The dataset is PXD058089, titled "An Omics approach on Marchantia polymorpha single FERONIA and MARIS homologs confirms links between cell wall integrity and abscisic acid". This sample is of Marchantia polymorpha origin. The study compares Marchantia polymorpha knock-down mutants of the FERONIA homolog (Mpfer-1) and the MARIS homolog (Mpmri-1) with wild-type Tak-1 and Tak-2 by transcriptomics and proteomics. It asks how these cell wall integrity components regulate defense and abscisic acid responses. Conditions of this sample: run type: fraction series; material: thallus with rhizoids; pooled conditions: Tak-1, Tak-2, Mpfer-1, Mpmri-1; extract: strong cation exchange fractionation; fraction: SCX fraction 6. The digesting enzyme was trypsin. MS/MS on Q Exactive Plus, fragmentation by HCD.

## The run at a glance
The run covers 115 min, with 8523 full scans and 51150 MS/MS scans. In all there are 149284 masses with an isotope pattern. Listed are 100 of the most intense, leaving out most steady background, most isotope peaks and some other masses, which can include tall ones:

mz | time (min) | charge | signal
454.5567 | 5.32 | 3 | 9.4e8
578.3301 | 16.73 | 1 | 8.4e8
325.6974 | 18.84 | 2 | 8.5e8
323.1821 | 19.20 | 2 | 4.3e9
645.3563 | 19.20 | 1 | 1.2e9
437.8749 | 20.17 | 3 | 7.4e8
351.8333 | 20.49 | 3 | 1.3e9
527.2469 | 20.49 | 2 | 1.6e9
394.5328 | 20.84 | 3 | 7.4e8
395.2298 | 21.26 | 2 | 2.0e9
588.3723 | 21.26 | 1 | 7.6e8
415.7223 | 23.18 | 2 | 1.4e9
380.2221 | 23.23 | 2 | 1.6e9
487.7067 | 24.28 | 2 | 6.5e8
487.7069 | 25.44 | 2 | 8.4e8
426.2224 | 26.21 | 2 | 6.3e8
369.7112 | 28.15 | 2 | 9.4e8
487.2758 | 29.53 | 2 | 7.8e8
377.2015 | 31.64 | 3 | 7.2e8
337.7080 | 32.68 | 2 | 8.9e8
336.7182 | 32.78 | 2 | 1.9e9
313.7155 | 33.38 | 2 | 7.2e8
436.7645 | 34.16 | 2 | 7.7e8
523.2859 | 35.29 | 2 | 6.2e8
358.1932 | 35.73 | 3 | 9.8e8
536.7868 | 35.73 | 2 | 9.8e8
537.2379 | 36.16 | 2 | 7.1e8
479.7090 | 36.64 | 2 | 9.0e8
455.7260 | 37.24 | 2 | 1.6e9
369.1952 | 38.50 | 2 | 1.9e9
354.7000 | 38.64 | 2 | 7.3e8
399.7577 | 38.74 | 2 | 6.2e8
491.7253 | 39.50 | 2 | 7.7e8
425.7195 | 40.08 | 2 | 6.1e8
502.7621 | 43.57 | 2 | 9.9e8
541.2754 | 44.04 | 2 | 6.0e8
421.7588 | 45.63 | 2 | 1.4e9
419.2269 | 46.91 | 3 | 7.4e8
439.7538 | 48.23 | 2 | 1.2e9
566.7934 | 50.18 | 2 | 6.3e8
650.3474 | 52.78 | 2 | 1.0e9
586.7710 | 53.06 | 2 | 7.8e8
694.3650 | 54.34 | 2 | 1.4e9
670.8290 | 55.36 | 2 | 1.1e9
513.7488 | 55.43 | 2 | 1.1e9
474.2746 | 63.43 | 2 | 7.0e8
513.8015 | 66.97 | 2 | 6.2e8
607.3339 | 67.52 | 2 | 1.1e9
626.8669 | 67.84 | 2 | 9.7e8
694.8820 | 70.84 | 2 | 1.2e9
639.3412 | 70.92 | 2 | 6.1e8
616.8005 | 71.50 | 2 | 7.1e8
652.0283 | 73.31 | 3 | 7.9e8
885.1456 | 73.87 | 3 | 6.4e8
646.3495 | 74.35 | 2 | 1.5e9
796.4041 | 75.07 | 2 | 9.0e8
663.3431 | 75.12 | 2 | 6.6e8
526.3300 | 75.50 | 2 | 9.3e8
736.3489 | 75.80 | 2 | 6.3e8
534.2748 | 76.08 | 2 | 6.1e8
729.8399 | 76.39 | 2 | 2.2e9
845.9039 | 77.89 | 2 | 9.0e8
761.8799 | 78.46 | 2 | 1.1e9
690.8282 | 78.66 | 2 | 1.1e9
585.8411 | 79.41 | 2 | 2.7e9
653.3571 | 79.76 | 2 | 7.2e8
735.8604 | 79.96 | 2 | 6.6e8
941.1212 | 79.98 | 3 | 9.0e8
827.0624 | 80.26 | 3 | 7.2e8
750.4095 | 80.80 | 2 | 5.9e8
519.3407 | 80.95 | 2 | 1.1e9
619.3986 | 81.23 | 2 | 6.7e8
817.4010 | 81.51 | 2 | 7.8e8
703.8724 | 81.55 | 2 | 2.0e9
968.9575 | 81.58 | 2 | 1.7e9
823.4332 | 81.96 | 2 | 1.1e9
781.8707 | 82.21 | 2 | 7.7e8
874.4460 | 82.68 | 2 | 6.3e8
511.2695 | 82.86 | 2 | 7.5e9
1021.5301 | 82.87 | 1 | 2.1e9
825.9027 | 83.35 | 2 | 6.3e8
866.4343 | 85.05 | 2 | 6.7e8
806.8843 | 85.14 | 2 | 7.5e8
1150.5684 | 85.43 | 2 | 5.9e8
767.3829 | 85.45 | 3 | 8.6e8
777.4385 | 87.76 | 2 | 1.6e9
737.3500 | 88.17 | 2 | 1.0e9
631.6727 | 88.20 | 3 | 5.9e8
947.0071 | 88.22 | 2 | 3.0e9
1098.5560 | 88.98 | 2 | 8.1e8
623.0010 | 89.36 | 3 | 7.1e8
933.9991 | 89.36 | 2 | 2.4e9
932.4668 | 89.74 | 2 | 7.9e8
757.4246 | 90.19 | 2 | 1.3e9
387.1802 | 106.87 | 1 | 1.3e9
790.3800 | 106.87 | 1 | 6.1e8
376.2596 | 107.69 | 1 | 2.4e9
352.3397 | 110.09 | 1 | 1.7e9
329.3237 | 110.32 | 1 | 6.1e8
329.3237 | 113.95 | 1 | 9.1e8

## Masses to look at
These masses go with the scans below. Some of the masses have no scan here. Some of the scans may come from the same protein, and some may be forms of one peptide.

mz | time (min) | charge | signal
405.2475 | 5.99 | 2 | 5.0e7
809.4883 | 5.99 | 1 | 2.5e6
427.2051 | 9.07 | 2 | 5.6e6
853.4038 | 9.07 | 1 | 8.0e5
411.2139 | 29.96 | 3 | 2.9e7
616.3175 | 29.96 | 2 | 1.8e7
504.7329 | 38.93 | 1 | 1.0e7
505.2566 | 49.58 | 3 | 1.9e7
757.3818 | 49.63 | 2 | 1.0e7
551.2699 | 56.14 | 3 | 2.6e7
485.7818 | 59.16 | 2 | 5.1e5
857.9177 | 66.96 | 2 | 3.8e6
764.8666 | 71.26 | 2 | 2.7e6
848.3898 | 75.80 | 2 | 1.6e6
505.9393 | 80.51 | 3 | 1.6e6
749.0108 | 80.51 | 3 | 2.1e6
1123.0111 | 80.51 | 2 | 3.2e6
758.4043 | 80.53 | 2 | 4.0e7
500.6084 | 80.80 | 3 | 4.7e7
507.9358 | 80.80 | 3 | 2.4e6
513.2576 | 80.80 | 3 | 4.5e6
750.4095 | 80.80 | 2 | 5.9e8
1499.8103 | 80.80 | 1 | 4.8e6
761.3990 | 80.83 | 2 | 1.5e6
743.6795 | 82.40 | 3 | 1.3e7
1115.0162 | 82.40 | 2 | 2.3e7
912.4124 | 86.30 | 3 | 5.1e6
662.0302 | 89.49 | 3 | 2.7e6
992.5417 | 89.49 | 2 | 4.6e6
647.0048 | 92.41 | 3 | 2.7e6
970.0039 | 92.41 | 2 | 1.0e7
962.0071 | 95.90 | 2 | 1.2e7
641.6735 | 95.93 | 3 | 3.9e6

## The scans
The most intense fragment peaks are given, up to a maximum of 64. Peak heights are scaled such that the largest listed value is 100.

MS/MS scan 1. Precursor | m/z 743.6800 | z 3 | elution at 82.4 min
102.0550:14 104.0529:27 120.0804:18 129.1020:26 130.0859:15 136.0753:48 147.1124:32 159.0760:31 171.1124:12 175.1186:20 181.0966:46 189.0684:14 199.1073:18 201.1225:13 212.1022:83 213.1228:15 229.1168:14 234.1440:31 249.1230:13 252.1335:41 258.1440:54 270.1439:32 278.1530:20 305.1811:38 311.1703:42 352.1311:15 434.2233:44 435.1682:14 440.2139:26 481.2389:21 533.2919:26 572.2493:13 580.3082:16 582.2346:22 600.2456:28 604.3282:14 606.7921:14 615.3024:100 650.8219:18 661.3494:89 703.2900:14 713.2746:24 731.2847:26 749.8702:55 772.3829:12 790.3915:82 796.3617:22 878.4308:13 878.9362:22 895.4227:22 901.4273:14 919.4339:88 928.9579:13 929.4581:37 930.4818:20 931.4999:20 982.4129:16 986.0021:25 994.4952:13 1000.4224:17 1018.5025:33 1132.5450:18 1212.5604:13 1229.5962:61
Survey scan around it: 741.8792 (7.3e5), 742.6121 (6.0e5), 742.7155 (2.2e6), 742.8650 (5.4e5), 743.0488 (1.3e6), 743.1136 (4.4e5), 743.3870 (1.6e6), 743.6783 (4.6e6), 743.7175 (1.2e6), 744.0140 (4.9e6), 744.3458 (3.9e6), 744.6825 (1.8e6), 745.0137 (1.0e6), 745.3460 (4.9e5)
Top hit: MGYTFMPTAPNVEEGAVEASK (99%)
Fragment assignments: 615.3024: y12^2+ | 661.3494: y7 | 919.4339: y9 | 212.1022: internal PN | 790.3915: y8 | 1229.5962: y12 | 749.8702: y15^2+ | 258.1440: y5-H2O^2+ | 136.0753: immonium Y | 181.0966: internal PT-H2O | 434.2233: y4 | 311.1703: internal PNV | 252.1335: internal PTA-H2O | 305.1811: y3 | 1018.5025: y10 | 147.1124: y1 | 270.1439: internal PTA | 159.0760: internal AS | 234.1440: y2 | 600.2456: b5 | 104.0529: immonium M | 533.2919: y5 | 129.1020: y1-H2O | 440.2139: internal PNVE | 731.2847: b6 | 713.2746: b6-H2O | 582.2346: b5-H2O | 481.2389: internal PTAPN | 199.1073: internal PT | 1132.5450: y11 | 120.0804: immonium F | 650.8219: y13^2+ | 1000.4224: b9 | 580.3082: internal PTAPNV | 982.4129: b9-H2O | 352.1311: b3 | 130.0859: y1-NH3 | 901.4273: y9-H2O | 229.1168: internal VE | 102.0550: immonium E | 435.1682: b4-H2O | 604.3282: y6 | 703.2900: a6 | 606.7921: y12-NH3^2+ | 189.0684: b2 | 572.2493: a5 | 249.1230: internal TF | 1212.5604: y12-NH3 | 201.1225: internal VE-CO | 171.1124: internal AV | 772.3829: y8-H2O

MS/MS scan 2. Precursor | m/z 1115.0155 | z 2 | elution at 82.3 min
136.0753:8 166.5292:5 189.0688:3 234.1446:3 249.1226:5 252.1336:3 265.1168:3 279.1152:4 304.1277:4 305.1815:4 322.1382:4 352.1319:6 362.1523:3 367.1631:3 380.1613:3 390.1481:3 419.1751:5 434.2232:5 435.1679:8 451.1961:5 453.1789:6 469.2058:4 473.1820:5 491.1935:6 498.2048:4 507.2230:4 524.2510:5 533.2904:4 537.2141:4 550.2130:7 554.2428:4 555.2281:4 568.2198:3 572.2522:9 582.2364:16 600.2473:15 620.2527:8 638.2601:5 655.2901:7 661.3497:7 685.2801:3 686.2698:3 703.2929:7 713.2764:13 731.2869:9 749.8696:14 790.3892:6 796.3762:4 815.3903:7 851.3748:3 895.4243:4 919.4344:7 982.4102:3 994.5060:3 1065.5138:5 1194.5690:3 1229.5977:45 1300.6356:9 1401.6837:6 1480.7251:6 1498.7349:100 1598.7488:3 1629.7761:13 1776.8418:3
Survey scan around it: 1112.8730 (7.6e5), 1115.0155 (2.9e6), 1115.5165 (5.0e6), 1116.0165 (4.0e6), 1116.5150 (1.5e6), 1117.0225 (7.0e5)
Same neutral mass as scan 1, in a different charge state and at about the same time. Shared peaks include scan 1's y3, y4, y5, y7, y8, y9, y12 and y15^2+.
Top hit: MGYTFMPTAPNVEEGAVEASK (99%)
Fragment assignments: 1498.7349: y15 | 1229.5977: y12 | 582.2364: b5-H2O | 600.2473: b5 | 749.8696: y15^2+ | 1629.7761: y16 | 713.2764: b6-H2O | 572.2522: a5 | 731.2869: b6 | 1300.6356: y13 | 435.1679: b4-H2O | 136.0753: immonium Y | 703.2929: a6 | 661.3497: y7 | 815.3903: y16^2+ | 919.4344: y9 | 1480.7251: y15-H2O | 453.1789: b4 | 790.3892: y8 | 1401.6837: y14 | 352.1319: b3 | 434.2232: y4 | 249.1226: internal TF | 533.2904: y5 | 305.1815: y3 | 304.1277: internal GYT-H2O | 469.2058: internal GYTF | 322.1382: internal GYT | 279.1152: internal FM | 1776.8418: y17 | 234.1446: y2 | 380.1613: internal TFM | 982.4102: b9-H2O | 362.1523: internal TFM-H2O | 189.0688: b2 | 265.1168: internal YT

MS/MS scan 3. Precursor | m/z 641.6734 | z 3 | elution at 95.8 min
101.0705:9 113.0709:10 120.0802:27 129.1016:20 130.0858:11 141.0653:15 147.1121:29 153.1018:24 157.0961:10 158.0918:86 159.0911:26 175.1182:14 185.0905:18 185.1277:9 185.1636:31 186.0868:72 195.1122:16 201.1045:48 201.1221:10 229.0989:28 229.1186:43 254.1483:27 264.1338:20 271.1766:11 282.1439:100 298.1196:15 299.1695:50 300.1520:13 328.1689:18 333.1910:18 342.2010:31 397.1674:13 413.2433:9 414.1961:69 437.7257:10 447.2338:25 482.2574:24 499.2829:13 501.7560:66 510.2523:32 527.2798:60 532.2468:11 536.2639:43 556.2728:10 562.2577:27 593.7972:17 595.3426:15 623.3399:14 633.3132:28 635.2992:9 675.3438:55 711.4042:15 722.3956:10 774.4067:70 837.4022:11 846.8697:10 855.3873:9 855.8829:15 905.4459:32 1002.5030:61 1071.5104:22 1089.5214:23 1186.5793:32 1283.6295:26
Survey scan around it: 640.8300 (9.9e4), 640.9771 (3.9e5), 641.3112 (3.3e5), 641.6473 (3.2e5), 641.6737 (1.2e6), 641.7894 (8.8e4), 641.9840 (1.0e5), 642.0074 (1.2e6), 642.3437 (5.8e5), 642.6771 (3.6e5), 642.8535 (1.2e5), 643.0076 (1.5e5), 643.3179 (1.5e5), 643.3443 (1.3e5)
Top hit: NALDLLPPSPMVLDNWK (99%)
Fragment assignments: 282.1439: b3-NH3 | 158.0918: a2 | 186.0868: b2 | 774.4067: y6 | 414.1961: b4 | 501.7560: y8^2+ | 1002.5030: y8 | 527.2798: b5 | 675.3438: y5 | 299.1695: b3 | 201.1045: internal PM-CO | 229.1186: internal LD | 536.2639: y9-H2O^2+ | 905.4459: y7 | 1186.5793: y10 | 510.2523: b5-NH3 | 342.2010: internal LDL | 147.1121: y1 | 229.0989: internal PM | 633.3132: y11-H2O^2+ | 562.2577: y4 | 1283.6295: y11 | 159.0911: immonium W | 447.2338: y3 | 1089.5214: y9 | 129.1016: y1-H2O | 185.0905: internal PS | 328.1689: internal PMV | 333.1910: y2 | 593.7972: y10^2+ | 195.1122: internal PP | 623.3399: b6-NH3 | 499.2829: a5 | 300.1520: internal ALD | 397.1674: b4-NH3 | 130.0858: y1-NH3 | 271.1766: a3 | 157.0961: internal PS-CO | 201.1221: internal LD-CO | 185.1277: internal AL

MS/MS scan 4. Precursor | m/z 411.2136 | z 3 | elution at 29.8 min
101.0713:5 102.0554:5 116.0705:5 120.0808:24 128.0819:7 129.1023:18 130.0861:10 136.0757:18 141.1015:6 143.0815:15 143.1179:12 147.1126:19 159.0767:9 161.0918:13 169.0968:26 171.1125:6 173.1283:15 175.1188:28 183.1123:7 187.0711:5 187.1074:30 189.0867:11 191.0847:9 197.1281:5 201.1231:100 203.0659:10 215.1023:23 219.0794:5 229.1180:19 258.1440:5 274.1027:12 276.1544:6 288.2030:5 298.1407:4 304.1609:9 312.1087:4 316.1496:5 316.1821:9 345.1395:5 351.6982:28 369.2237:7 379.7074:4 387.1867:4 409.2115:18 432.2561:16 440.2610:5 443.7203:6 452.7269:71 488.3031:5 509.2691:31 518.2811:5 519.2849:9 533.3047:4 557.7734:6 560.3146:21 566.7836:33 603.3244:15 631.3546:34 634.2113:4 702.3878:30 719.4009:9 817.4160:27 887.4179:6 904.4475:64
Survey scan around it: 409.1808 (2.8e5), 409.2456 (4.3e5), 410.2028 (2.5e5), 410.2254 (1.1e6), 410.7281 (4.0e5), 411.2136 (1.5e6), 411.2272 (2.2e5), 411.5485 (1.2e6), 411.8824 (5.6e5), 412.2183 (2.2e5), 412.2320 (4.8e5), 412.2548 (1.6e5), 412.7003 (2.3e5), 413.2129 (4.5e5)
Top hit: VDISDAAQKER (99%)
Fragment assignments: 201.1231: internal IS | 452.7269: y8^2+ | 904.4475: y8 | 631.3546: y5 | 566.7836: y10^2+ | 509.2691: y9^2+ | 702.3878: y6 | 187.1074: a2 | 351.6982: y6^2+ | 175.1188: y1 | 817.4160: y7 | 215.1023: b2 | 560.3146: y4 | 229.1180: internal DI | 409.2115: y7^2+ | 432.2561: y3 | 173.1283: internal IS-CO | 143.0815: internal AA | 274.1027: internal SDA | 203.0659: internal SD | 159.0767: internal DA-CO | 316.1821: y5^2+ | 304.1609: y2 | 183.1123: internal IS-H2O | 557.7734: y10-H2O^2+ | 443.7203: y8-H2O^2+ | 887.4179: y8-NH3 | 101.0713: immonium Q | 187.0711: internal DA | 258.1440: internal KE | 102.0554: immonium E | 316.1496: internal DIS | 345.1395: internal SDAA | 298.1407: internal DIS-H2O | 387.1867: internal ISDA

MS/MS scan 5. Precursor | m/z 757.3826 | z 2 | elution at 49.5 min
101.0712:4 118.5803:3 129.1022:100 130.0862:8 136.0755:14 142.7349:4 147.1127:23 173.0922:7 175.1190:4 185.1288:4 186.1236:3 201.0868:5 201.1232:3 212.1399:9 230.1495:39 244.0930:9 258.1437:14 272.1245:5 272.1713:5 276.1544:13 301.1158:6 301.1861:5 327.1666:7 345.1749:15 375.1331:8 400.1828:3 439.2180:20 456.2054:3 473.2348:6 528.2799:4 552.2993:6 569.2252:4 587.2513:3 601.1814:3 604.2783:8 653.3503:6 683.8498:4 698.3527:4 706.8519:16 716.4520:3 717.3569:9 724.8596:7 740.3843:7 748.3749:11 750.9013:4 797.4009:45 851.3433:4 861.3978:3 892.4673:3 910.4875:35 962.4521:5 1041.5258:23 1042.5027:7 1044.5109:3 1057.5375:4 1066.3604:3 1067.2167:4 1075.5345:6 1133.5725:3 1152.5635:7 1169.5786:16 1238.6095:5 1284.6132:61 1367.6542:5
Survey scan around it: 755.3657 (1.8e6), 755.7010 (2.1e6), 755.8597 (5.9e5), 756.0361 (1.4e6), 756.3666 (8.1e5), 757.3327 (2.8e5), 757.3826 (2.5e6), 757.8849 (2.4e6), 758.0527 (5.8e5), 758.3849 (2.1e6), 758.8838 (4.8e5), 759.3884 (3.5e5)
Top hit: TKDQMLGSTLYEK (99%)
Fragment assignments: 129.1022: y1-H2O | 1284.6132: y11 | 797.4009: y7 | 230.1495: b2 | 910.4875: y8 | 147.1127: y1 | 1041.5258: y9 | 439.2180: y3 | 706.8519: y12^2+ | 1169.5786: y10 | 345.1749: b3 | 258.1437: y2-H2O | 136.0755: immonium Y | 276.1544: y2 | 748.3749: precursor-H2O^2+ | 212.1399: b2-H2O | 717.3569: b6 | 244.0930: internal DQ | 375.1331: internal DQM | 130.0862: y1-NH3 | 604.2783: b5 | 327.1666: b3-H2O | 740.3843: y6 | 1152.5635: y10-NH3 | 552.2993: y4 | 473.2348: b4 | 1075.5345: b10 | 653.3503: y5 | 1367.6542: b12 | 962.4521: b9 | 1238.6095: b11 | 101.0712: immonium Q | 698.3527: y12-NH3^2+ | 1057.5375: b10-H2O | 861.3978: b8 | 587.2513: b5-NH3 | 456.2054: b4-NH3 | 892.4673: y8-H2O

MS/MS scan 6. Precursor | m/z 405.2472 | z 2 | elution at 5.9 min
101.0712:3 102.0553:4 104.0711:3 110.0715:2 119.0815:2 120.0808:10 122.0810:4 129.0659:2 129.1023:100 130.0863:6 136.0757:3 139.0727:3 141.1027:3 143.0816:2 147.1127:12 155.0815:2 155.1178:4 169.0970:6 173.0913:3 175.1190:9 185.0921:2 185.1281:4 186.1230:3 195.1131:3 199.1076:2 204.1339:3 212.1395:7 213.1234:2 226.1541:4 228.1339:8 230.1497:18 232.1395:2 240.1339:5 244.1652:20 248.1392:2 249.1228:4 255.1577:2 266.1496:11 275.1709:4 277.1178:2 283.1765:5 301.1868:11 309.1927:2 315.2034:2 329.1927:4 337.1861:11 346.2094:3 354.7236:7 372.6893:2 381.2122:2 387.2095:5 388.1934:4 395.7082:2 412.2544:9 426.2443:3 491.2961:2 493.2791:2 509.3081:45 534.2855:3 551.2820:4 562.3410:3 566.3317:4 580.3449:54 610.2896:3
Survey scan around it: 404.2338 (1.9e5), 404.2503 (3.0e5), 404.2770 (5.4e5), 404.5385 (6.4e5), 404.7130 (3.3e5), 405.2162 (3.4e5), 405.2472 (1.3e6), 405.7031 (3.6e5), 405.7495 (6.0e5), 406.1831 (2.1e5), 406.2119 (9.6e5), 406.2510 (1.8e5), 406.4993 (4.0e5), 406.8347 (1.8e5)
Top hit: TKAPPAPK (99%)
Fragment assignments: 129.1023: y1-H2O | 580.3449: y6 | 509.3081: y5 | 244.1652: y2 | 230.1497: b2 | 147.1127: y1 | 266.1496: internal APP | 301.1868: b3 | 337.1861: internal APPA | 412.2544: y4 | 354.7236: y7^2+ | 212.1395: b2-H2O | 130.0863: y1-NH3 | 169.0970: internal AP | 283.1765: b3-H2O | 226.1541: y2-H2O | 566.3317: b6 | 346.2094: y7-NH3^2+ | 141.1027: internal AP-CO | 195.1131: internal PP | 213.1234: b2-NH3 | 255.1577: y5^2+ | 381.2122: b4-NH3 | 315.2034: y3

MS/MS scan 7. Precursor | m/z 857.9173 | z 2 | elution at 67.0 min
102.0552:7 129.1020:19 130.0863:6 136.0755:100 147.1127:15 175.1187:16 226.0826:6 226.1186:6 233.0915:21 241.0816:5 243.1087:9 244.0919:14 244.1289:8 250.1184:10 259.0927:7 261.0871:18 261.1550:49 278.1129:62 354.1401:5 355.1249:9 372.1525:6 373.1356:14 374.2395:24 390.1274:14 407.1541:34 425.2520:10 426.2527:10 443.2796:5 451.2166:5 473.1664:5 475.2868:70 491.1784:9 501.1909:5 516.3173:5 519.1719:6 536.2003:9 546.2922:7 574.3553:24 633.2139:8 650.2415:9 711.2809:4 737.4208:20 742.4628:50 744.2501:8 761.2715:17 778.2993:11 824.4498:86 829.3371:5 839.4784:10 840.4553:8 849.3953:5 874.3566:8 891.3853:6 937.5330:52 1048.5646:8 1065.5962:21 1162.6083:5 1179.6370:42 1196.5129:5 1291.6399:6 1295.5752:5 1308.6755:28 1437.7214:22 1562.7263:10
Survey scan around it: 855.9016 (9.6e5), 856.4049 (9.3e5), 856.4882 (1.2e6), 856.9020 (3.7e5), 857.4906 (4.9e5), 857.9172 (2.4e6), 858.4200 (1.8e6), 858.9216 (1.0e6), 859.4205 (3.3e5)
Top hit: YNEENQISYVTLNK (99%)
Fragment assignments: 136.0755: immonium Y | 824.4498: y7 | 475.2868: y4 | 278.1129: b2 | 937.5330: y8 | 261.1550: y2 | 1179.6370: y10 | 407.1541: b3 | 1308.6755: y11 | 574.3553: y5 | 374.2395: y3 | 1437.7214: y12 | 1065.5962: y9 | 737.4208: y6 | 129.1020: y1-H2O | 261.0871: b2-NH3 | 761.2715: b6-NH3 | 147.1127: y1 | 390.1274: b3-NH3 | 373.1356: internal NEE | 244.0919: internal NE | 778.2993: b6 | 250.1184: a2 | 650.2415: b5 | 243.1087: internal NQ | 355.1249: internal NEE-H2O | 536.2003: b4 | 244.1289: y2-NH3 | 1048.5646: y9-NH3 | 633.2139: b5-NH3 | 874.3566: b7-NH3 | 259.0927: internal EE | 102.0552: immonium E | 372.1525: internal ENQ | 519.1719: b4-NH3 | 130.0863: y1-NH3 | 226.0826: internal NE-H2O | 891.3853: b7 | 451.2166: internal SYVT | 1162.6083: y10-NH3 | 354.1401: internal ENQ-H2O | 501.1909: internal EENQ | 241.0816: internal EE-H2O

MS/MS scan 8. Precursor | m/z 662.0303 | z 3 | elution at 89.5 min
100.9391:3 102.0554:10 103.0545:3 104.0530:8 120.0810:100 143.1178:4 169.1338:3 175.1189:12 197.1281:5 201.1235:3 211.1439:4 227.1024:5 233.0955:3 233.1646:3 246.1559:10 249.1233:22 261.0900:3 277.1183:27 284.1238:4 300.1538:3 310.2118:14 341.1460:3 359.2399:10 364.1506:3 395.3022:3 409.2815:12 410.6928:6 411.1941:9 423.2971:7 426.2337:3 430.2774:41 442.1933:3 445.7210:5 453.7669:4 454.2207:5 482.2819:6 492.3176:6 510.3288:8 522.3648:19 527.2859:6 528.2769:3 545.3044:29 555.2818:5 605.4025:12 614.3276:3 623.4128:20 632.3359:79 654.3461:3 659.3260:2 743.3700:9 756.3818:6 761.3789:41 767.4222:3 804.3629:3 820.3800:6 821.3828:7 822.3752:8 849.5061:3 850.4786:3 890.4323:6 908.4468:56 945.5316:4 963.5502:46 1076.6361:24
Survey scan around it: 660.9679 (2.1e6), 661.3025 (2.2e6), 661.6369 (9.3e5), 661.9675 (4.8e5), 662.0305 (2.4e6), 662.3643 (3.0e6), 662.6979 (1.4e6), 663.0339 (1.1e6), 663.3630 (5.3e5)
Top hit: IPVLVTPEGGIFESN[Deamidated]AIAR (99%)
Fragment assignments: 120.0810: immonium F | 632.3359: y6 | 908.4468: y8 | 963.5502: b10 | 761.3789: y7 | 430.2774: y4 | 545.3044: y5 | 277.1183: internal FE | 1076.6361: b11 | 249.1233: internal FE-CO | 623.4128: b6 | 522.3648: b5 | 310.2118: b3 | 605.4025: b6-H2O | 409.2815: internal PVLV | 175.1189: y1 | 102.0554: immonium E | 359.2399: y3 | 246.1559: y2 | 743.3700: y7-H2O | 510.3288: internal PVLVT | 423.2971: b4 | 890.4323: y8-H2O | 445.7210: y8-H2O^2+ | 197.1281: internal PV | 227.1024: internal PE | 284.1238: internal PEG | 211.1439: b2 | 945.5316: b10-H2O | 341.1460: internal PEGG | 364.1506: internal FES | 528.2769: y5-NH3 | 614.3276: y6-H2O | 395.3022: a4 | 849.5061: b8 | 201.1235: internal VT | 169.1338: internal PV-CO | 300.1538: internal N[Deamidated]AI

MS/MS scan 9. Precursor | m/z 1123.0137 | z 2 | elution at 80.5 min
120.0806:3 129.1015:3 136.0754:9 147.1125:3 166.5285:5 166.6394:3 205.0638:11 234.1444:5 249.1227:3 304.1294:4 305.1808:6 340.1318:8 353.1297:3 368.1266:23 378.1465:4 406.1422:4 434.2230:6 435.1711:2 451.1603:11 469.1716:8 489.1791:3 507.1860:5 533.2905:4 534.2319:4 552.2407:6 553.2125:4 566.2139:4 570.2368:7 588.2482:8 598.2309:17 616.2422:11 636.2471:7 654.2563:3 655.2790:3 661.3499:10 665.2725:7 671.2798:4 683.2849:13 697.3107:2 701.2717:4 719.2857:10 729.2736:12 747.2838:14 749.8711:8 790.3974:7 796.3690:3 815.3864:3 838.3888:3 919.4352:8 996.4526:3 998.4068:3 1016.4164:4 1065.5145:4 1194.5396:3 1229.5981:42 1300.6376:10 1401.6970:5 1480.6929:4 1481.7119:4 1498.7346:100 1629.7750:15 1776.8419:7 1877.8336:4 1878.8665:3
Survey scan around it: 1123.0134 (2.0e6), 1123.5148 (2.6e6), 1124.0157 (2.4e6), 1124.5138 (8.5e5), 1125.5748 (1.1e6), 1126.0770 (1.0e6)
Against scan 1, this peptide measures about 15.99 Da heavier. Shared peaks include scan 1's y3, y4, y5, y7, y8, y9, y12 and y15^2+. Moved by the same mass: scan 1's b2 to 205.0638, b3 to 368.1266, b5 to 616.2422, b6 to 747.2838, b9 to 1016.4164.
Top hit: M[Oxidation]GYTFMPTAPNVEEGAVEASK (99%)
Fragment assignments: 1498.7346: y15 | 1229.5981: y12 | 368.1266: b3 | 598.2309: b5-H2O | 1629.7750: y16 | 747.2838: b6 | 683.2849: b6-CH4SO | 729.2736: b6-H2O | 205.0638: b2 | 451.1603: b4-H2O | 616.2422: b5 | 719.2857: a6 | 1300.6376: y13 | 661.3499: y7 | 136.0754: immonium Y | 749.8711: y15^2+ | 469.1716: b4 | 588.2482: a5 | 340.1318: a3 | 919.4352: y9 | 790.3974: y8 | 1776.8419: y17 | 434.2230: y4 | 552.2407: b5-CH4SO | 305.1808: y3 | 234.1444: y2 | 1481.7119: y15-NH3 | 304.1294: b3-CH4SO | 533.2905: y5 | 1016.4164: b9 | 147.1125: y1 | 998.4068: b9-H2O | 815.3864: y16^2+ | 120.0806: immonium F | 129.1015: y1-H2O | 249.1227: internal TF

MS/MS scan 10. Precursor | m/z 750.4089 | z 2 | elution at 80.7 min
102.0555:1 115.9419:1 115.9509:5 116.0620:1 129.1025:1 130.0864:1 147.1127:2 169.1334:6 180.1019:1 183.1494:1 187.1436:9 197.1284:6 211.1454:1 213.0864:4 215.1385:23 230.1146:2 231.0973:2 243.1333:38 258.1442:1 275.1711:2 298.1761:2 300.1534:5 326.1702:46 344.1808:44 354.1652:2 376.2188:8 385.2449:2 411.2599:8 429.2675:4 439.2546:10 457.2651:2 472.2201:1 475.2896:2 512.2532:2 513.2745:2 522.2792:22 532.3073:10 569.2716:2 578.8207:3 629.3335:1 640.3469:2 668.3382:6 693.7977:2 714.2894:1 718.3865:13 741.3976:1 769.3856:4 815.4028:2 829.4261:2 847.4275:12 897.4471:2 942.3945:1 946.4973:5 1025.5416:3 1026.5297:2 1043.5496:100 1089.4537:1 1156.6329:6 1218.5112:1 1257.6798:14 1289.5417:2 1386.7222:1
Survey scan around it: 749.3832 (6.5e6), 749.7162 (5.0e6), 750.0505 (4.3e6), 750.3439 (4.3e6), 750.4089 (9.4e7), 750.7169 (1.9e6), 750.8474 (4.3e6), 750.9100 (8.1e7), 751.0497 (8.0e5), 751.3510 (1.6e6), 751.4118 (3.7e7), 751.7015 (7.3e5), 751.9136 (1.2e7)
Top hit: IETLPVEWGVTQK (99%)
Fragment assignments: 1043.5496: y9 | 326.1702: b3-H2O | 344.1808: b3 | 243.1333: b2 | 215.1385: a2 | 522.2792: y9^2+ | 1257.6798: y11 | 718.3865: y6 | 847.4275: y7 | 532.3073: y5 | 439.2546: b4-H2O | 411.2599: internal TLPV | 376.2188: y3 | 197.1284: internal PV | 169.1334: internal PV-CO | 668.3382: internal PVEWGV | 1156.6329: y10 | 946.4973: y8 | 429.2675: a4 | 213.0864: internal ET-H2O | 578.8207: y10^2+ | 475.2896: y4 | 457.2651: b4 | 1026.5297: y9-NH3 | 512.2532: internal PVEW | 569.2716: internal PVEWG | 231.0973: internal ET | 147.1127: y1 | 829.4261: y7-H2O | 275.1711: y2 | 230.1146: internal TQ | 513.2745: y9-H2O^2+ | 183.1494: internal LP-CO | 102.0555: immonium E | 258.1442: y2-NH3 | 129.1025: y1-H2O | 1386.7222: y12 | 130.0864: y1-NH3 | 741.3976: precursor-H2O^2+ | 211.1454: internal LP | 472.2201: internal VEWG

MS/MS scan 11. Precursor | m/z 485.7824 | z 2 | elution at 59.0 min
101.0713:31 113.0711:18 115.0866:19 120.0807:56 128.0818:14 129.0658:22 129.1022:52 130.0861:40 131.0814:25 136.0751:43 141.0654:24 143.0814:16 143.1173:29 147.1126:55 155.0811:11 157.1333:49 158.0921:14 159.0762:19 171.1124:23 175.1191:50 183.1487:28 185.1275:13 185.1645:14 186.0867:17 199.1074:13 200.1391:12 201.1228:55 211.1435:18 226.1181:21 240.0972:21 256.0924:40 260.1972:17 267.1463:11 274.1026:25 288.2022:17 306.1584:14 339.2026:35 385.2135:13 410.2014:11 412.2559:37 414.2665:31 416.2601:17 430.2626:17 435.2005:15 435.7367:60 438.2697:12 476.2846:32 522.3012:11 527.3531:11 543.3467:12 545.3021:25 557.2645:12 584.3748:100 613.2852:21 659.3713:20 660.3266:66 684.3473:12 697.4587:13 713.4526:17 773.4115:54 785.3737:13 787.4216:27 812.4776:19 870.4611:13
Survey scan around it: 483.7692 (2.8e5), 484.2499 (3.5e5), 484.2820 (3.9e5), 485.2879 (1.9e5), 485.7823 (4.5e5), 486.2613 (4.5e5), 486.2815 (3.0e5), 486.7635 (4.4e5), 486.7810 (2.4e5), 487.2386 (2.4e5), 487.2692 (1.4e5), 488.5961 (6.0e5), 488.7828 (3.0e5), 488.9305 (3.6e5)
Top hit: GTDIPQLVK (95%)
Fragment assignments: 584.3748: y5 | 147.1126: y1 | 129.1022: y1-H2O | 130.0861: y1-NH3 | 256.0924: b3-H2O | 339.2026: internal IPQ | 101.0713: immonium Q | 131.0814: a2 | 274.1026: b3 | 141.0654: b2-H2O | 812.4776: y7 | 159.0762: b2 | 697.4587: y6 | 438.2697: internal PQLV
Looks chimeric with: TPLDEALGR (2+), giving 175.1191: y1 | 199.1074: b2 | 416.2601: y4 | 545.3021: y5 | 660.3266: y6 | 773.4115: y7 | 870.4611: y8

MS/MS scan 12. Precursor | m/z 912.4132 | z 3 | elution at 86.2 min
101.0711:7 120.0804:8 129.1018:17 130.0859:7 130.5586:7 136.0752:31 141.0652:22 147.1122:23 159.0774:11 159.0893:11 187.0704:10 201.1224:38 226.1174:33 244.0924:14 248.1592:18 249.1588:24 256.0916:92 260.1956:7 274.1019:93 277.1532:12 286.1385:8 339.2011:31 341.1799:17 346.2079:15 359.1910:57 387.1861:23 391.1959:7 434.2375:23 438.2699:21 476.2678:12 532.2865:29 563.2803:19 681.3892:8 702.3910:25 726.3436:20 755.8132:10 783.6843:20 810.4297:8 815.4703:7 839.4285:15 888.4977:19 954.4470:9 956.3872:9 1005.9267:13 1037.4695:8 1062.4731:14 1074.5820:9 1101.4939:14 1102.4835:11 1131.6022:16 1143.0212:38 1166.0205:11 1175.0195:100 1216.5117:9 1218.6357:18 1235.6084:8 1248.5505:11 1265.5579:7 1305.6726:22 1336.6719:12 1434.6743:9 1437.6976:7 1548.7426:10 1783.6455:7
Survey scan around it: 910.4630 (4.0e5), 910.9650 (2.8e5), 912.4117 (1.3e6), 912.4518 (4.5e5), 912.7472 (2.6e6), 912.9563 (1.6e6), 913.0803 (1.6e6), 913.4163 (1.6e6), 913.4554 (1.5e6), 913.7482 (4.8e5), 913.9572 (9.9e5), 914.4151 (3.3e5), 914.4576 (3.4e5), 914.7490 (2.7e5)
Compared with scan 11, the neutral mass is about 1764.67 Da heavier. Shared peaks include scan 11's b2, b3 and y1.
Top hit: GTDIPQLVKDEC[Carbamidomethyl]YDM[Oxidation]DLYEWTK (99%)
Fragment assignments: 1175.0195: y18^2+ | 274.1019: b3 | 256.0916: b3-H2O | 359.1910: a4 | 1143.0212: y18-CH4SO^2+ | 226.1174: internal PQ | 339.2011: internal IPQ | 136.0752: immonium Y | 249.1588: internal LY-CO | 434.2375: y3 | 387.1861: b4 | 147.1122: y1 | 141.0652: b2-H2O | 438.2699: internal PQLV | 726.3436: y5 | 563.2803: y4 | 248.1592: y2 | 129.1018: y1-H2O | 839.4285: y6 | 1062.4731: y16^2+ | 1101.4939: y8 | 1005.9267: y15^2+ | 277.1532: internal LY | 1166.0205: y18-H2O^2+ | 159.0774: b2 | 159.0893: immonium W | 1216.5117: y9 | 956.3872: y14^2+ | 954.4470: y7 | 681.3892: internal PQLVKD | 101.0711: immonium Q | 130.0859: y1-NH3

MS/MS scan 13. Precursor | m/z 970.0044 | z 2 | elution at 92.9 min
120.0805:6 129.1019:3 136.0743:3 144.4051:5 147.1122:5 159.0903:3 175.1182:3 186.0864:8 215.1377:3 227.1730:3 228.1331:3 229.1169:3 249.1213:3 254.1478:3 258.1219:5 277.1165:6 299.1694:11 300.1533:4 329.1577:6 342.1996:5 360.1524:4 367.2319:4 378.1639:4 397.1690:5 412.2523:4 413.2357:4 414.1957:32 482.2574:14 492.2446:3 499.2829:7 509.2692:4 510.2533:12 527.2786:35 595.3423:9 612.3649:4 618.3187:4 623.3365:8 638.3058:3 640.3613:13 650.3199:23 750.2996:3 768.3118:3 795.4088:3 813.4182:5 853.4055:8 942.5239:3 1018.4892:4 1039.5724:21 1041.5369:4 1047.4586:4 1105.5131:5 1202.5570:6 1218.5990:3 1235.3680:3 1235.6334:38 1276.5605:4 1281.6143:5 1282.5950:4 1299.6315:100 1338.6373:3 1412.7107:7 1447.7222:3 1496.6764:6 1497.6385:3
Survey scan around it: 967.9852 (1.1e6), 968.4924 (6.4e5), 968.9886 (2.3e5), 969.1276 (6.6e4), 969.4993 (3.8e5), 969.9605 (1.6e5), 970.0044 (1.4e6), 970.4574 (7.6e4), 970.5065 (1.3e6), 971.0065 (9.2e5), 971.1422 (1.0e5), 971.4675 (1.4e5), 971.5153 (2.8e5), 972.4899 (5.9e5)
Against scan 3, this peptide measures about 16.00 Da heavier. The peaks in common include scan 3's b2, b3, b4, b5 and y1. Shifted by that mass: scan 3's y8 to 1018.4892, y11 to 1299.6315.
Top hit: NALDLLPPSPM[Oxidation]VLDNWK (99%)
Fragment assignments: 1299.6315: y11 | 1235.6334: y11-CH4SO | 527.2786: b5 | 414.1957: b4 | 650.3199: y11^2+ | 640.3613: b6 | 510.2533: b5-NH3 | 299.1694: b3 | 623.3365: b6-NH3 | 186.0864: b2 | 499.2829: a5 | 1412.7107: y12 | 1281.6143: y11-H2O | 147.1122: y1 | 342.1996: internal LDL | 397.1690: b4-NH3 | 509.2692: b5-H2O | 1018.4892: y8 | 300.1533: internal ALD | 618.3187: y11-CH4SO^2+ | 413.2357: internal ALDL | 1282.5950: y11-NH3 | 612.3649: a6 | 227.1730: internal LL | 159.0903: immonium W | 229.1169: internal LD | 129.1019: y1-H2O

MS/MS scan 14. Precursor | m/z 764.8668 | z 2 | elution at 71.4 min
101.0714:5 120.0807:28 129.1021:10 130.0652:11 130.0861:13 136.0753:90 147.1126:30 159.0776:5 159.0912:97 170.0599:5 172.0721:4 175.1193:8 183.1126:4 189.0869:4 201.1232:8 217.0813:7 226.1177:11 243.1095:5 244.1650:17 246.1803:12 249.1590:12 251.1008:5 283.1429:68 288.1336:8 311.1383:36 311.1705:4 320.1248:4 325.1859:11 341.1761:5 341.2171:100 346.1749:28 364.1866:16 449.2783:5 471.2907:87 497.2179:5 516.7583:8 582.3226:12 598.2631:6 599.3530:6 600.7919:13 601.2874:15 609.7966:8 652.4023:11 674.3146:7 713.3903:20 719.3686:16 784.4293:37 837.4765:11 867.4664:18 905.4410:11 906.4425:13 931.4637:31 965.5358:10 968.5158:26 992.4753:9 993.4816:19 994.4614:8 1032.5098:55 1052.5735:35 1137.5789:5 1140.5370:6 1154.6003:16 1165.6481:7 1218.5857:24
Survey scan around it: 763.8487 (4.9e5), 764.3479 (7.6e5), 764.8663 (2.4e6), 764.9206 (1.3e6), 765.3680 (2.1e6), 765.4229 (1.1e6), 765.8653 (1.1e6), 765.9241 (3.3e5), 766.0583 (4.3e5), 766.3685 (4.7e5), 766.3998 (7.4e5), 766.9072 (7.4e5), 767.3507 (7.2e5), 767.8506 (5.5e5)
Top hit: YFWTM[Oxidation]ANQPQVK (99%)
Fragment assignments: 159.0912: immonium W | 136.0753: immonium Y | 471.2907: y4 | 283.1429: a2 | 1032.5098: y9 | 784.4293: y7 | 311.1383: b2 | 931.4637: y8 | 147.1126: y1 | 120.0807: immonium F | 968.5158: y9-CH4SO | 1218.5857: y10 | 713.3903: y6 | 867.4664: y8-CH4SO | 601.2874: y10-NH3^2+ | 600.7919: y10-H2O^2+ | 130.0861: y1-NH3 | 246.1803: y2 | 582.3226: y5-NH3 | 226.1177: internal QP | 325.1859: internal PQV | 129.1021: y1-H2O | 516.7583: y9^2+ | 609.7966: y10^2+ | 288.1336: internal WT | 598.2631: b4 | 599.3530: y5 | 497.2179: b3 | 101.0714: immonium Q | 243.1095: internal NQ | 320.1248: internal TM[Oxidation]A
Looks chimeric with: LSYLSQANPTLPPK (2+), giving 201.1232: b2 | 244.1650: y2 | 341.2171: y3 | 364.1866: b3 | 652.4023: y6 | 837.4765: y8 | 965.5358: y9 | 1052.5735: y10 | 1165.6481: y11

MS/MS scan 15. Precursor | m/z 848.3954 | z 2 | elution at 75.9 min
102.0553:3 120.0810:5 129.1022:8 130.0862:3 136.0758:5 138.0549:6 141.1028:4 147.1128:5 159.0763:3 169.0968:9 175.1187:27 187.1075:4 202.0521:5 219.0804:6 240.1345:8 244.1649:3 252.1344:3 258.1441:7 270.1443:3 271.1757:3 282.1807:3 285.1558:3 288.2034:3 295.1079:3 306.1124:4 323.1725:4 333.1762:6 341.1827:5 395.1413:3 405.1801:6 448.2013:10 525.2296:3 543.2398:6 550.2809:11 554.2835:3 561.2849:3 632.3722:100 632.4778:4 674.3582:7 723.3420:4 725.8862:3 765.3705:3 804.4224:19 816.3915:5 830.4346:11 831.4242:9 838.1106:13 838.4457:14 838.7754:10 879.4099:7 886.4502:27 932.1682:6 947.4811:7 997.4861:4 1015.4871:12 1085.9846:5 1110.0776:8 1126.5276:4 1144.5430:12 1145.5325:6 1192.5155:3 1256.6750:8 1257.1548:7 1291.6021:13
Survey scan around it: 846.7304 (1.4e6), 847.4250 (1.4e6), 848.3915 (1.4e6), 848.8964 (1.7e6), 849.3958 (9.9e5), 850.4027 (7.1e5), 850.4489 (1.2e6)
Top hit: VSAM[Oxidation]FEEPDLIDGEK (99%)
Fragment assignments: 886.4502: y8 | 1291.6021: y11 | 1144.5430: y10 | 1015.4871: y9 | 448.2013: y4 | 169.0968: b2-H2O | 129.1022: y1-H2O | 240.1345: b3-H2O | 258.1441: b3 | 333.1762: y3 | 405.1801: b4 | 341.1827: b4-CH4SO | 120.0810: immonium F | 147.1128: y1 | 816.3915: precursor-CH4SO^2+ | 187.1075: b2 | 1126.5276: y10-H2O | 997.4861: y9-H2O | 306.1124: internal SAM[Oxidation] | 561.2849: y5 | 102.0553: immonium E | 554.2835: internal PDLID | 130.0862: y1-NH3

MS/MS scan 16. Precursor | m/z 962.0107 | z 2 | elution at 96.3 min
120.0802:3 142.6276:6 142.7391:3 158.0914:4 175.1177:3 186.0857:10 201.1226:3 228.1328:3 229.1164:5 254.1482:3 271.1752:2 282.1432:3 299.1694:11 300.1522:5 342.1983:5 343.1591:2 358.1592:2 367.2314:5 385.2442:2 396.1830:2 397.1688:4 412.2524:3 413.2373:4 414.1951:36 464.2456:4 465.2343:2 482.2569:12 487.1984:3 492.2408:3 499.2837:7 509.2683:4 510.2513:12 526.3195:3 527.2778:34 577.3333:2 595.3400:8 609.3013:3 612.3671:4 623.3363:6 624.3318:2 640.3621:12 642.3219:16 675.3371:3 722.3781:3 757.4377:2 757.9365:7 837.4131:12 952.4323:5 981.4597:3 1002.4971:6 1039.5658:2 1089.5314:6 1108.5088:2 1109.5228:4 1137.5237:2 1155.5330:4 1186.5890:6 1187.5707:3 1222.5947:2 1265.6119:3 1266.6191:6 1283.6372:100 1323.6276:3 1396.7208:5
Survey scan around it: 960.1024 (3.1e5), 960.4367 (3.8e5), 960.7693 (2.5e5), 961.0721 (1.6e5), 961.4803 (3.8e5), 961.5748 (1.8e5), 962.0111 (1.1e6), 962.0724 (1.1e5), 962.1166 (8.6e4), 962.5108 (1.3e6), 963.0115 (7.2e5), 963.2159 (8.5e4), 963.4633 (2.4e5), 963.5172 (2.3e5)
Same neutral mass as scan 3, at another charge. The peaks in common include that scan's b3, b4, b5, y5, y8, y9, y10 and y11.
Top hit: NALDLLPPSPMVLDNWK (99%)
Fragment assignments: 1283.6372: y11 | 414.1951: b4 | 527.2778: b5 | 642.3219: y11^2+ | 510.2513: b5-NH3 | 640.3621: b6 | 299.1694: b3 | 186.0857: b2 | 499.2837: a5 | 1089.5314: y9 | 1266.6191: y11-NH3 | 1002.4971: y8 | 1186.5890: y10 | 623.3363: b6-NH3 | 229.1164: internal LD | 1396.7208: y12 | 342.1983: internal LDL | 300.1522: internal ALD | 612.3671: a6 | 397.1688: b4-NH3 | 158.0914: a2 | 509.2683: b5-H2O | 413.2373: internal ALDL | 675.3371: y5 | 201.1226: internal LD-CO | 282.1432: b3-NH3 | 609.3013: internal PPSPMV | 343.1591: internal LDN | 271.1752: a3 | 396.1830: b4-H2O

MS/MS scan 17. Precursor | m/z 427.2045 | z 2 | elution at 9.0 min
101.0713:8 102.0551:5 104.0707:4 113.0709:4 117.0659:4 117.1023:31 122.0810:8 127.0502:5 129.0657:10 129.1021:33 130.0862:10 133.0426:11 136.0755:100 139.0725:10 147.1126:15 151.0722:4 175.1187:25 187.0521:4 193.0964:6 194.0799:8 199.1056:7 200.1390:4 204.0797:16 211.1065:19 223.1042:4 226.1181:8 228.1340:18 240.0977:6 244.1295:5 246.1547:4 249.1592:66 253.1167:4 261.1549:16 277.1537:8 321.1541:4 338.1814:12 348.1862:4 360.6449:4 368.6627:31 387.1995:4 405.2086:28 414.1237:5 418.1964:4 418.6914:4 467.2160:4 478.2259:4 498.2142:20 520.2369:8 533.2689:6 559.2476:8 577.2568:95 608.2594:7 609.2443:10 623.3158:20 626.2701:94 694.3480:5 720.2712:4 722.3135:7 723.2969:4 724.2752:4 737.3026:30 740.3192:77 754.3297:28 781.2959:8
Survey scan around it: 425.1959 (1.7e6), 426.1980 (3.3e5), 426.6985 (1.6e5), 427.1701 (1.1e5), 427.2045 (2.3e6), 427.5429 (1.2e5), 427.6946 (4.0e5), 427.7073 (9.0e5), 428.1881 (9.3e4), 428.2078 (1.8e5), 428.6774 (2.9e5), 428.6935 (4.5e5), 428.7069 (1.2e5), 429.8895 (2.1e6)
Top hit: IYGDGSNK (99%)
Fragment assignments: 136.0755: immonium Y | 577.2568: y6 | 740.3192: y7 | 249.1592: a2 | 129.1021: y1-H2O | 405.2086: y4 | 261.1549: y2 | 147.1126: y1 | 130.0862: y1-NH3 | 520.2369: y5 | 277.1537: b2 | 559.2476: y6-H2O | 722.3135: y7-H2O | 244.1295: y2-NH3 | 418.6914: precursor-NH3^2+ | 418.1964: precursor-H2O^2+ | 348.1862: y3 | 387.1995: y4-H2O | 723.2969: y7-NH3

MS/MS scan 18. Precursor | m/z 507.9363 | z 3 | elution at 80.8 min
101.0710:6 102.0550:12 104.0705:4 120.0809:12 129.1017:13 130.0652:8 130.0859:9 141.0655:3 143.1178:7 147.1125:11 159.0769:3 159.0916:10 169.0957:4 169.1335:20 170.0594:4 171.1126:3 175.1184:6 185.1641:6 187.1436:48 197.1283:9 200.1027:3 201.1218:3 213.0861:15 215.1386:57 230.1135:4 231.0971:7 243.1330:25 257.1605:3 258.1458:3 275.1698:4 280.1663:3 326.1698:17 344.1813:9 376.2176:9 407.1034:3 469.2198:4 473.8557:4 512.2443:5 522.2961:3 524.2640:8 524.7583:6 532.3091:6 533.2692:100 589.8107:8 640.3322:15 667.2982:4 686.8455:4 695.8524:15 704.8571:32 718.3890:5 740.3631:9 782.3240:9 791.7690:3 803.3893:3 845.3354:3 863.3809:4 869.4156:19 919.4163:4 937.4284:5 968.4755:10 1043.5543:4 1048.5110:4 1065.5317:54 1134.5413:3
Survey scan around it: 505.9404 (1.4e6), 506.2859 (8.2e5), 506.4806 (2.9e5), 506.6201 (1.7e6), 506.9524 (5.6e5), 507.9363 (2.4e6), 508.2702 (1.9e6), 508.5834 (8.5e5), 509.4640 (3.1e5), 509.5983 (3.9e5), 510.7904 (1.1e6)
Compared with scan 10, the neutral mass is about 21.98 Da heavier. Shared peaks include scan 10's b2, b3, y1, y2, y3, y5 and y6. Moved by the same mass, divided by the ion's charge: that scan's y7 to 869.4156, y8 to 968.4755, y9 to 1065.5317, y9^2+ to 533.2692, y10^2+ to 589.8107.
Top hit: IETLPVEWGVTQK, carrying a sodium ion in place of a proton (+21.982 Da) at an undetermined site (90%)
Fragment assignments: 533.2692: y9^2+ | 215.1386: a2 | 1065.5317: y9 | 704.8571: y12^2+ | 243.1330: b2 | 169.1335: internal PV-CO | 869.4156: y7 | 326.1698: b3-H2O | 213.0861: internal ET-H2O | 640.3322: y11^2+ | 695.8524: y12-H2O^2+ | 129.1017: y1-H2O | 102.0550: immonium E | 147.1125: y1 | 968.4755: y8 | 159.0916: immonium W | 376.2176: y3 | 344.1813: b3 | 197.1283: internal PV | 130.0859: y1-NH3 | 589.8107: y10^2+ | 524.2640: y9-H2O^2+ | 231.0971: internal ET | 101.0710: immonium Q | 524.7583: y9-NH3^2+ | 532.3091: y5 | 718.3890: y6 | 275.1698: y2 | 230.1135: internal TQ | 1048.5110: y9-NH3 | 257.1605: y2-H2O | 258.1458: y2-NH3 | 201.1218: internal VT

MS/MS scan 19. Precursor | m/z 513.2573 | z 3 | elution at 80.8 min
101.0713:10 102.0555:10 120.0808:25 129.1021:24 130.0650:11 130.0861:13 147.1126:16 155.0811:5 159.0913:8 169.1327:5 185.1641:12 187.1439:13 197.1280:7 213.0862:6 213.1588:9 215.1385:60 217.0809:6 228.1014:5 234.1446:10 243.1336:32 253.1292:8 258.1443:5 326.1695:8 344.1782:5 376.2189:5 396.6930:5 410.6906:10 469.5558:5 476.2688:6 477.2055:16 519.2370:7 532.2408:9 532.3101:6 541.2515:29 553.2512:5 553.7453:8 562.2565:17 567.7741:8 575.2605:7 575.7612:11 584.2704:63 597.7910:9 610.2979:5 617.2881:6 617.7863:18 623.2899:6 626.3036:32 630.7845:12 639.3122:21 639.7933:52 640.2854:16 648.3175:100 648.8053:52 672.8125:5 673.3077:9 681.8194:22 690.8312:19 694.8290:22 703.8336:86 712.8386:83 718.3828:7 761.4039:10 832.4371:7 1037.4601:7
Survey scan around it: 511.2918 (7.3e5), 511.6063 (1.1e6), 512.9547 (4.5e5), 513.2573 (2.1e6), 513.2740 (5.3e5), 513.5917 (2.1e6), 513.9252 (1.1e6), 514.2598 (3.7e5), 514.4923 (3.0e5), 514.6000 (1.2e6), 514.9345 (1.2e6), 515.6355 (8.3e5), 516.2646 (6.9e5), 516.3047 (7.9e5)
Compared with scan 10, this peptide measures about 37.95 Da heavier. Recurring here: scan 10's b2, b3, y1, y3, y5 and y6. Shifted by that mass, divided by the ion's charge: scan 10's y9^2+ to 541.2515, y10^2+ to 597.7910.
Top hit: IETLPVEWGVTQK with a calcium ion in place of two protons (+37.947 Da) (unlocalised) (90%)
Fragment assignments: 648.3175: y11^2+ | 703.8336: y12-H2O^2+ | 712.8386: y12^2+ | 215.1385: a2 | 243.1336: b2 | 541.2515: y9^2+ | 129.1021: y1-H2O | 639.3122: y11-H2O^2+ | 147.1126: y1 | 130.0861: y1-NH3 | 102.0555: immonium E | 101.0713: immonium Q | 597.7910: y10^2+ | 532.2408: y9-H2O^2+ | 326.1695: b3-H2O | 159.0913: immonium W | 718.3828: y6 | 197.1280: internal PV | 532.3101: y5 | 376.2189: y3 | 344.1782: b3 | 258.1443: y2-NH3 | 169.1327: internal PV-CO

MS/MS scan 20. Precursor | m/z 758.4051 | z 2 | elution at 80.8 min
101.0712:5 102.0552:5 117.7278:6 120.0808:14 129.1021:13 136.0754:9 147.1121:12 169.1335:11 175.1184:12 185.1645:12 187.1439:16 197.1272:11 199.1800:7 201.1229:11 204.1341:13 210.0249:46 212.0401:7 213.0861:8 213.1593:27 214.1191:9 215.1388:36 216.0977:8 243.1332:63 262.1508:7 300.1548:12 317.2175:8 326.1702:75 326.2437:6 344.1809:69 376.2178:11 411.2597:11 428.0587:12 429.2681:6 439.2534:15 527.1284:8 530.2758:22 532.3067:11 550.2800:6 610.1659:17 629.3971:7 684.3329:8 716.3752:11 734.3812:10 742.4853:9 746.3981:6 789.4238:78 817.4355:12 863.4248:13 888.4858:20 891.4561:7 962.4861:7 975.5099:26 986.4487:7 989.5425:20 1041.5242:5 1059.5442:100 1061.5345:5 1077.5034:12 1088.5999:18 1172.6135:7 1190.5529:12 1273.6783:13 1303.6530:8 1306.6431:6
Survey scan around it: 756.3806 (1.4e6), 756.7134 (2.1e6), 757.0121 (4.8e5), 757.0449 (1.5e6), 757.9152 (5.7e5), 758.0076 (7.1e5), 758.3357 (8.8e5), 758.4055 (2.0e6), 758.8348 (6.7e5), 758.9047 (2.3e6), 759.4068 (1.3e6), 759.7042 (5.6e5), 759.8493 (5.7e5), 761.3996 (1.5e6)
Relative to scan 10, this peptide measures about 15.99 Da heavier. Recurring here: scan 10's b2, b3, y1, y3 and y5. Moved by the same mass, divided by the ion's charge: that scan's y6 to 734.3812, y7 to 863.4248, y8 to 962.4861, y9 to 1059.5442, y9^2+ to 530.2758.
Top hit: IETLPVEW[Oxidation]GVTQK (90%)
Fragment assignments: 1059.5442: y9 | 326.1702: b3-H2O | 344.1809: b3 | 243.1332: b2 | 215.1388: a2 | 530.2758: y9^2+ | 439.2534: b4-H2O | 1273.6783: y11 | 129.1021: y1-H2O | 863.4248: y7 | 147.1121: y1 | 716.3752: y6-H2O | 201.1229: internal VT | 197.1272: internal PV | 411.2597: internal TLPV | 169.1335: internal PV-CO | 532.3067: y5 | 376.2178: y3 | 734.3812: y6 | 684.3329: internal PVEW[Oxidation]GV | 962.4861: y8 | 1041.5242: b9 | 102.0552: immonium E | 101.0712: immonium Q

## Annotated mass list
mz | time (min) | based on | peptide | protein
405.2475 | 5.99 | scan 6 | TKAPPAPK | Uncharacterized protein (A0AAF6BVZ3)
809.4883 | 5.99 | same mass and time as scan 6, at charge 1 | TKAPPAPK | Uncharacterized protein (A0AAF6BVZ3)
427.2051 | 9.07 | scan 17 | IYGDGSNK | Uncharacterized protein (A0AAF6BVZ3)
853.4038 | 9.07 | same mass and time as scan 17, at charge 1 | IYGDGSNK | Uncharacterized protein (A0AAF6BVZ3)
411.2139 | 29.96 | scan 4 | VDISDAAQKER | Uncharacterized protein (A0AAF6BVZ3)
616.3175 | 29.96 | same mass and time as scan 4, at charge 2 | VDISDAAQKER | Uncharacterized protein (A0AAF6BVZ3)
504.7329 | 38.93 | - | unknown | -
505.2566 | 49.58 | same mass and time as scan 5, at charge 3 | TKDQMLGSTLYEK | Uncharacterized protein (A0AAF6BVZ3)
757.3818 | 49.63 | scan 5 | TKDQMLGSTLYEK | Uncharacterized protein (A0AAF6BVZ3)
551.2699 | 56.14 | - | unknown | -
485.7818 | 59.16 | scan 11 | GTDIPQLVK | Uncharacterized protein (A0AAF6BVZ3)
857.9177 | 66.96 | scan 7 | YNEENQISYVTLNK | Uncharacterized protein (A0AAF6BVZ3)
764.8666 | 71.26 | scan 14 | YFWTM[Oxidation]ANQPQVK | Uncharacterized protein (A0AAF6BVZ3)
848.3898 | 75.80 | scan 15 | VSAM[Oxidation]FEEPDLIDGEK | Uncharacterized protein (A0AAF6BVZ3)
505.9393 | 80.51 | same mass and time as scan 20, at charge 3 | IETLPVEW[Oxidation]GVTQK | Uncharacterized protein (A0AAF6BVZ3)
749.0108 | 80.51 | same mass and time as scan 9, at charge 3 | M[Oxidation]GYTFMPTAPNVEEGAVEASK | Uncharacterized protein (A0AAF6BVZ3)
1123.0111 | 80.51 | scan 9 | M[Oxidation]GYTFMPTAPNVEEGAVEASK | Uncharacterized protein (A0AAF6BVZ3)
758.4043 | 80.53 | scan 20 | IETLPVEW[Oxidation]GVTQK | Uncharacterized protein (A0AAF6BVZ3)
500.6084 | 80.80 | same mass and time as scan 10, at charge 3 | IETLPVEWGVTQK | Uncharacterized protein (A0AAF6BVZ3)
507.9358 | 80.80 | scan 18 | IETLPVEWGVTQK with a sodium ion in place of a proton (+21.982 Da); the site is not settled | Uncharacterized protein (A0AAF6BVZ3)
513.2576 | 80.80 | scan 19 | IETLPVEWGVTQK and a calcium ion in place of two protons (+37.947 Da), position not fixed by the fragments | Uncharacterized protein (A0AAF6BVZ3)
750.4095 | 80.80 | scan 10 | IETLPVEWGVTQK | Uncharacterized protein (A0AAF6BVZ3)
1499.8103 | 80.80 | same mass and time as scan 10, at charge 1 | IETLPVEWGVTQK | Uncharacterized protein (A0AAF6BVZ3)
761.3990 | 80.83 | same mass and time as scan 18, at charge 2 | IETLPVEWGVTQK, carrying a sodium ion in place of a proton (+21.982 Da) at an undetermined site | Uncharacterized protein (A0AAF6BVZ3)
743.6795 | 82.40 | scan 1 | MGYTFMPTAPNVEEGAVEASK | Uncharacterized protein (A0AAF6BVZ3)
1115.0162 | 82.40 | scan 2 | MGYTFMPTAPNVEEGAVEASK | Uncharacterized protein (A0AAF6BVZ3)
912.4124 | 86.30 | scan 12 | GTDIPQLVKDEC[Carbamidomethyl]YDM[Oxidation]DLYEWTK | Uncharacterized protein (A0AAF6BVZ3)
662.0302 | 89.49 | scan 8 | IPVLVTPEGGIFESN[Deamidated]AIAR | Uncharacterized protein (A0AAF6BVZ3)
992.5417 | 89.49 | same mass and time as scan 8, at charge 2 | IPVLVTPEGGIFESN[Deamidated]AIAR | Uncharacterized protein (A0AAF6BVZ3)
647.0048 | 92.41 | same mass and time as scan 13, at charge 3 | NALDLLPPSPM[Oxidation]VLDNWK | Uncharacterized protein (A0AAF6BVZ3)
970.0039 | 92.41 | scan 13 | NALDLLPPSPM[Oxidation]VLDNWK | Uncharacterized protein (A0AAF6BVZ3)
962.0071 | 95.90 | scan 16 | NALDLLPPSPMVLDNWK | Uncharacterized protein (A0AAF6BVZ3)
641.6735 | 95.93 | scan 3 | NALDLLPPSPMVLDNWK | Uncharacterized protein (A0AAF6BVZ3)

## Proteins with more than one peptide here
- Scans 1, 2, 3, 4, 5, 6, 7, 8, 9, 10, 11, 12, 13, 14, 15, 16, 17, 18, 19 and 20: 13 peptides of Uncharacterized protein (Mp_7g04100, A0AAF6BVZ3). These scans cover residues 5-12, 28-40, 53-71, 76-88, 114-134, 188-199, 233-240, 265-281, 318-331 and 368-415 of its 423 residues.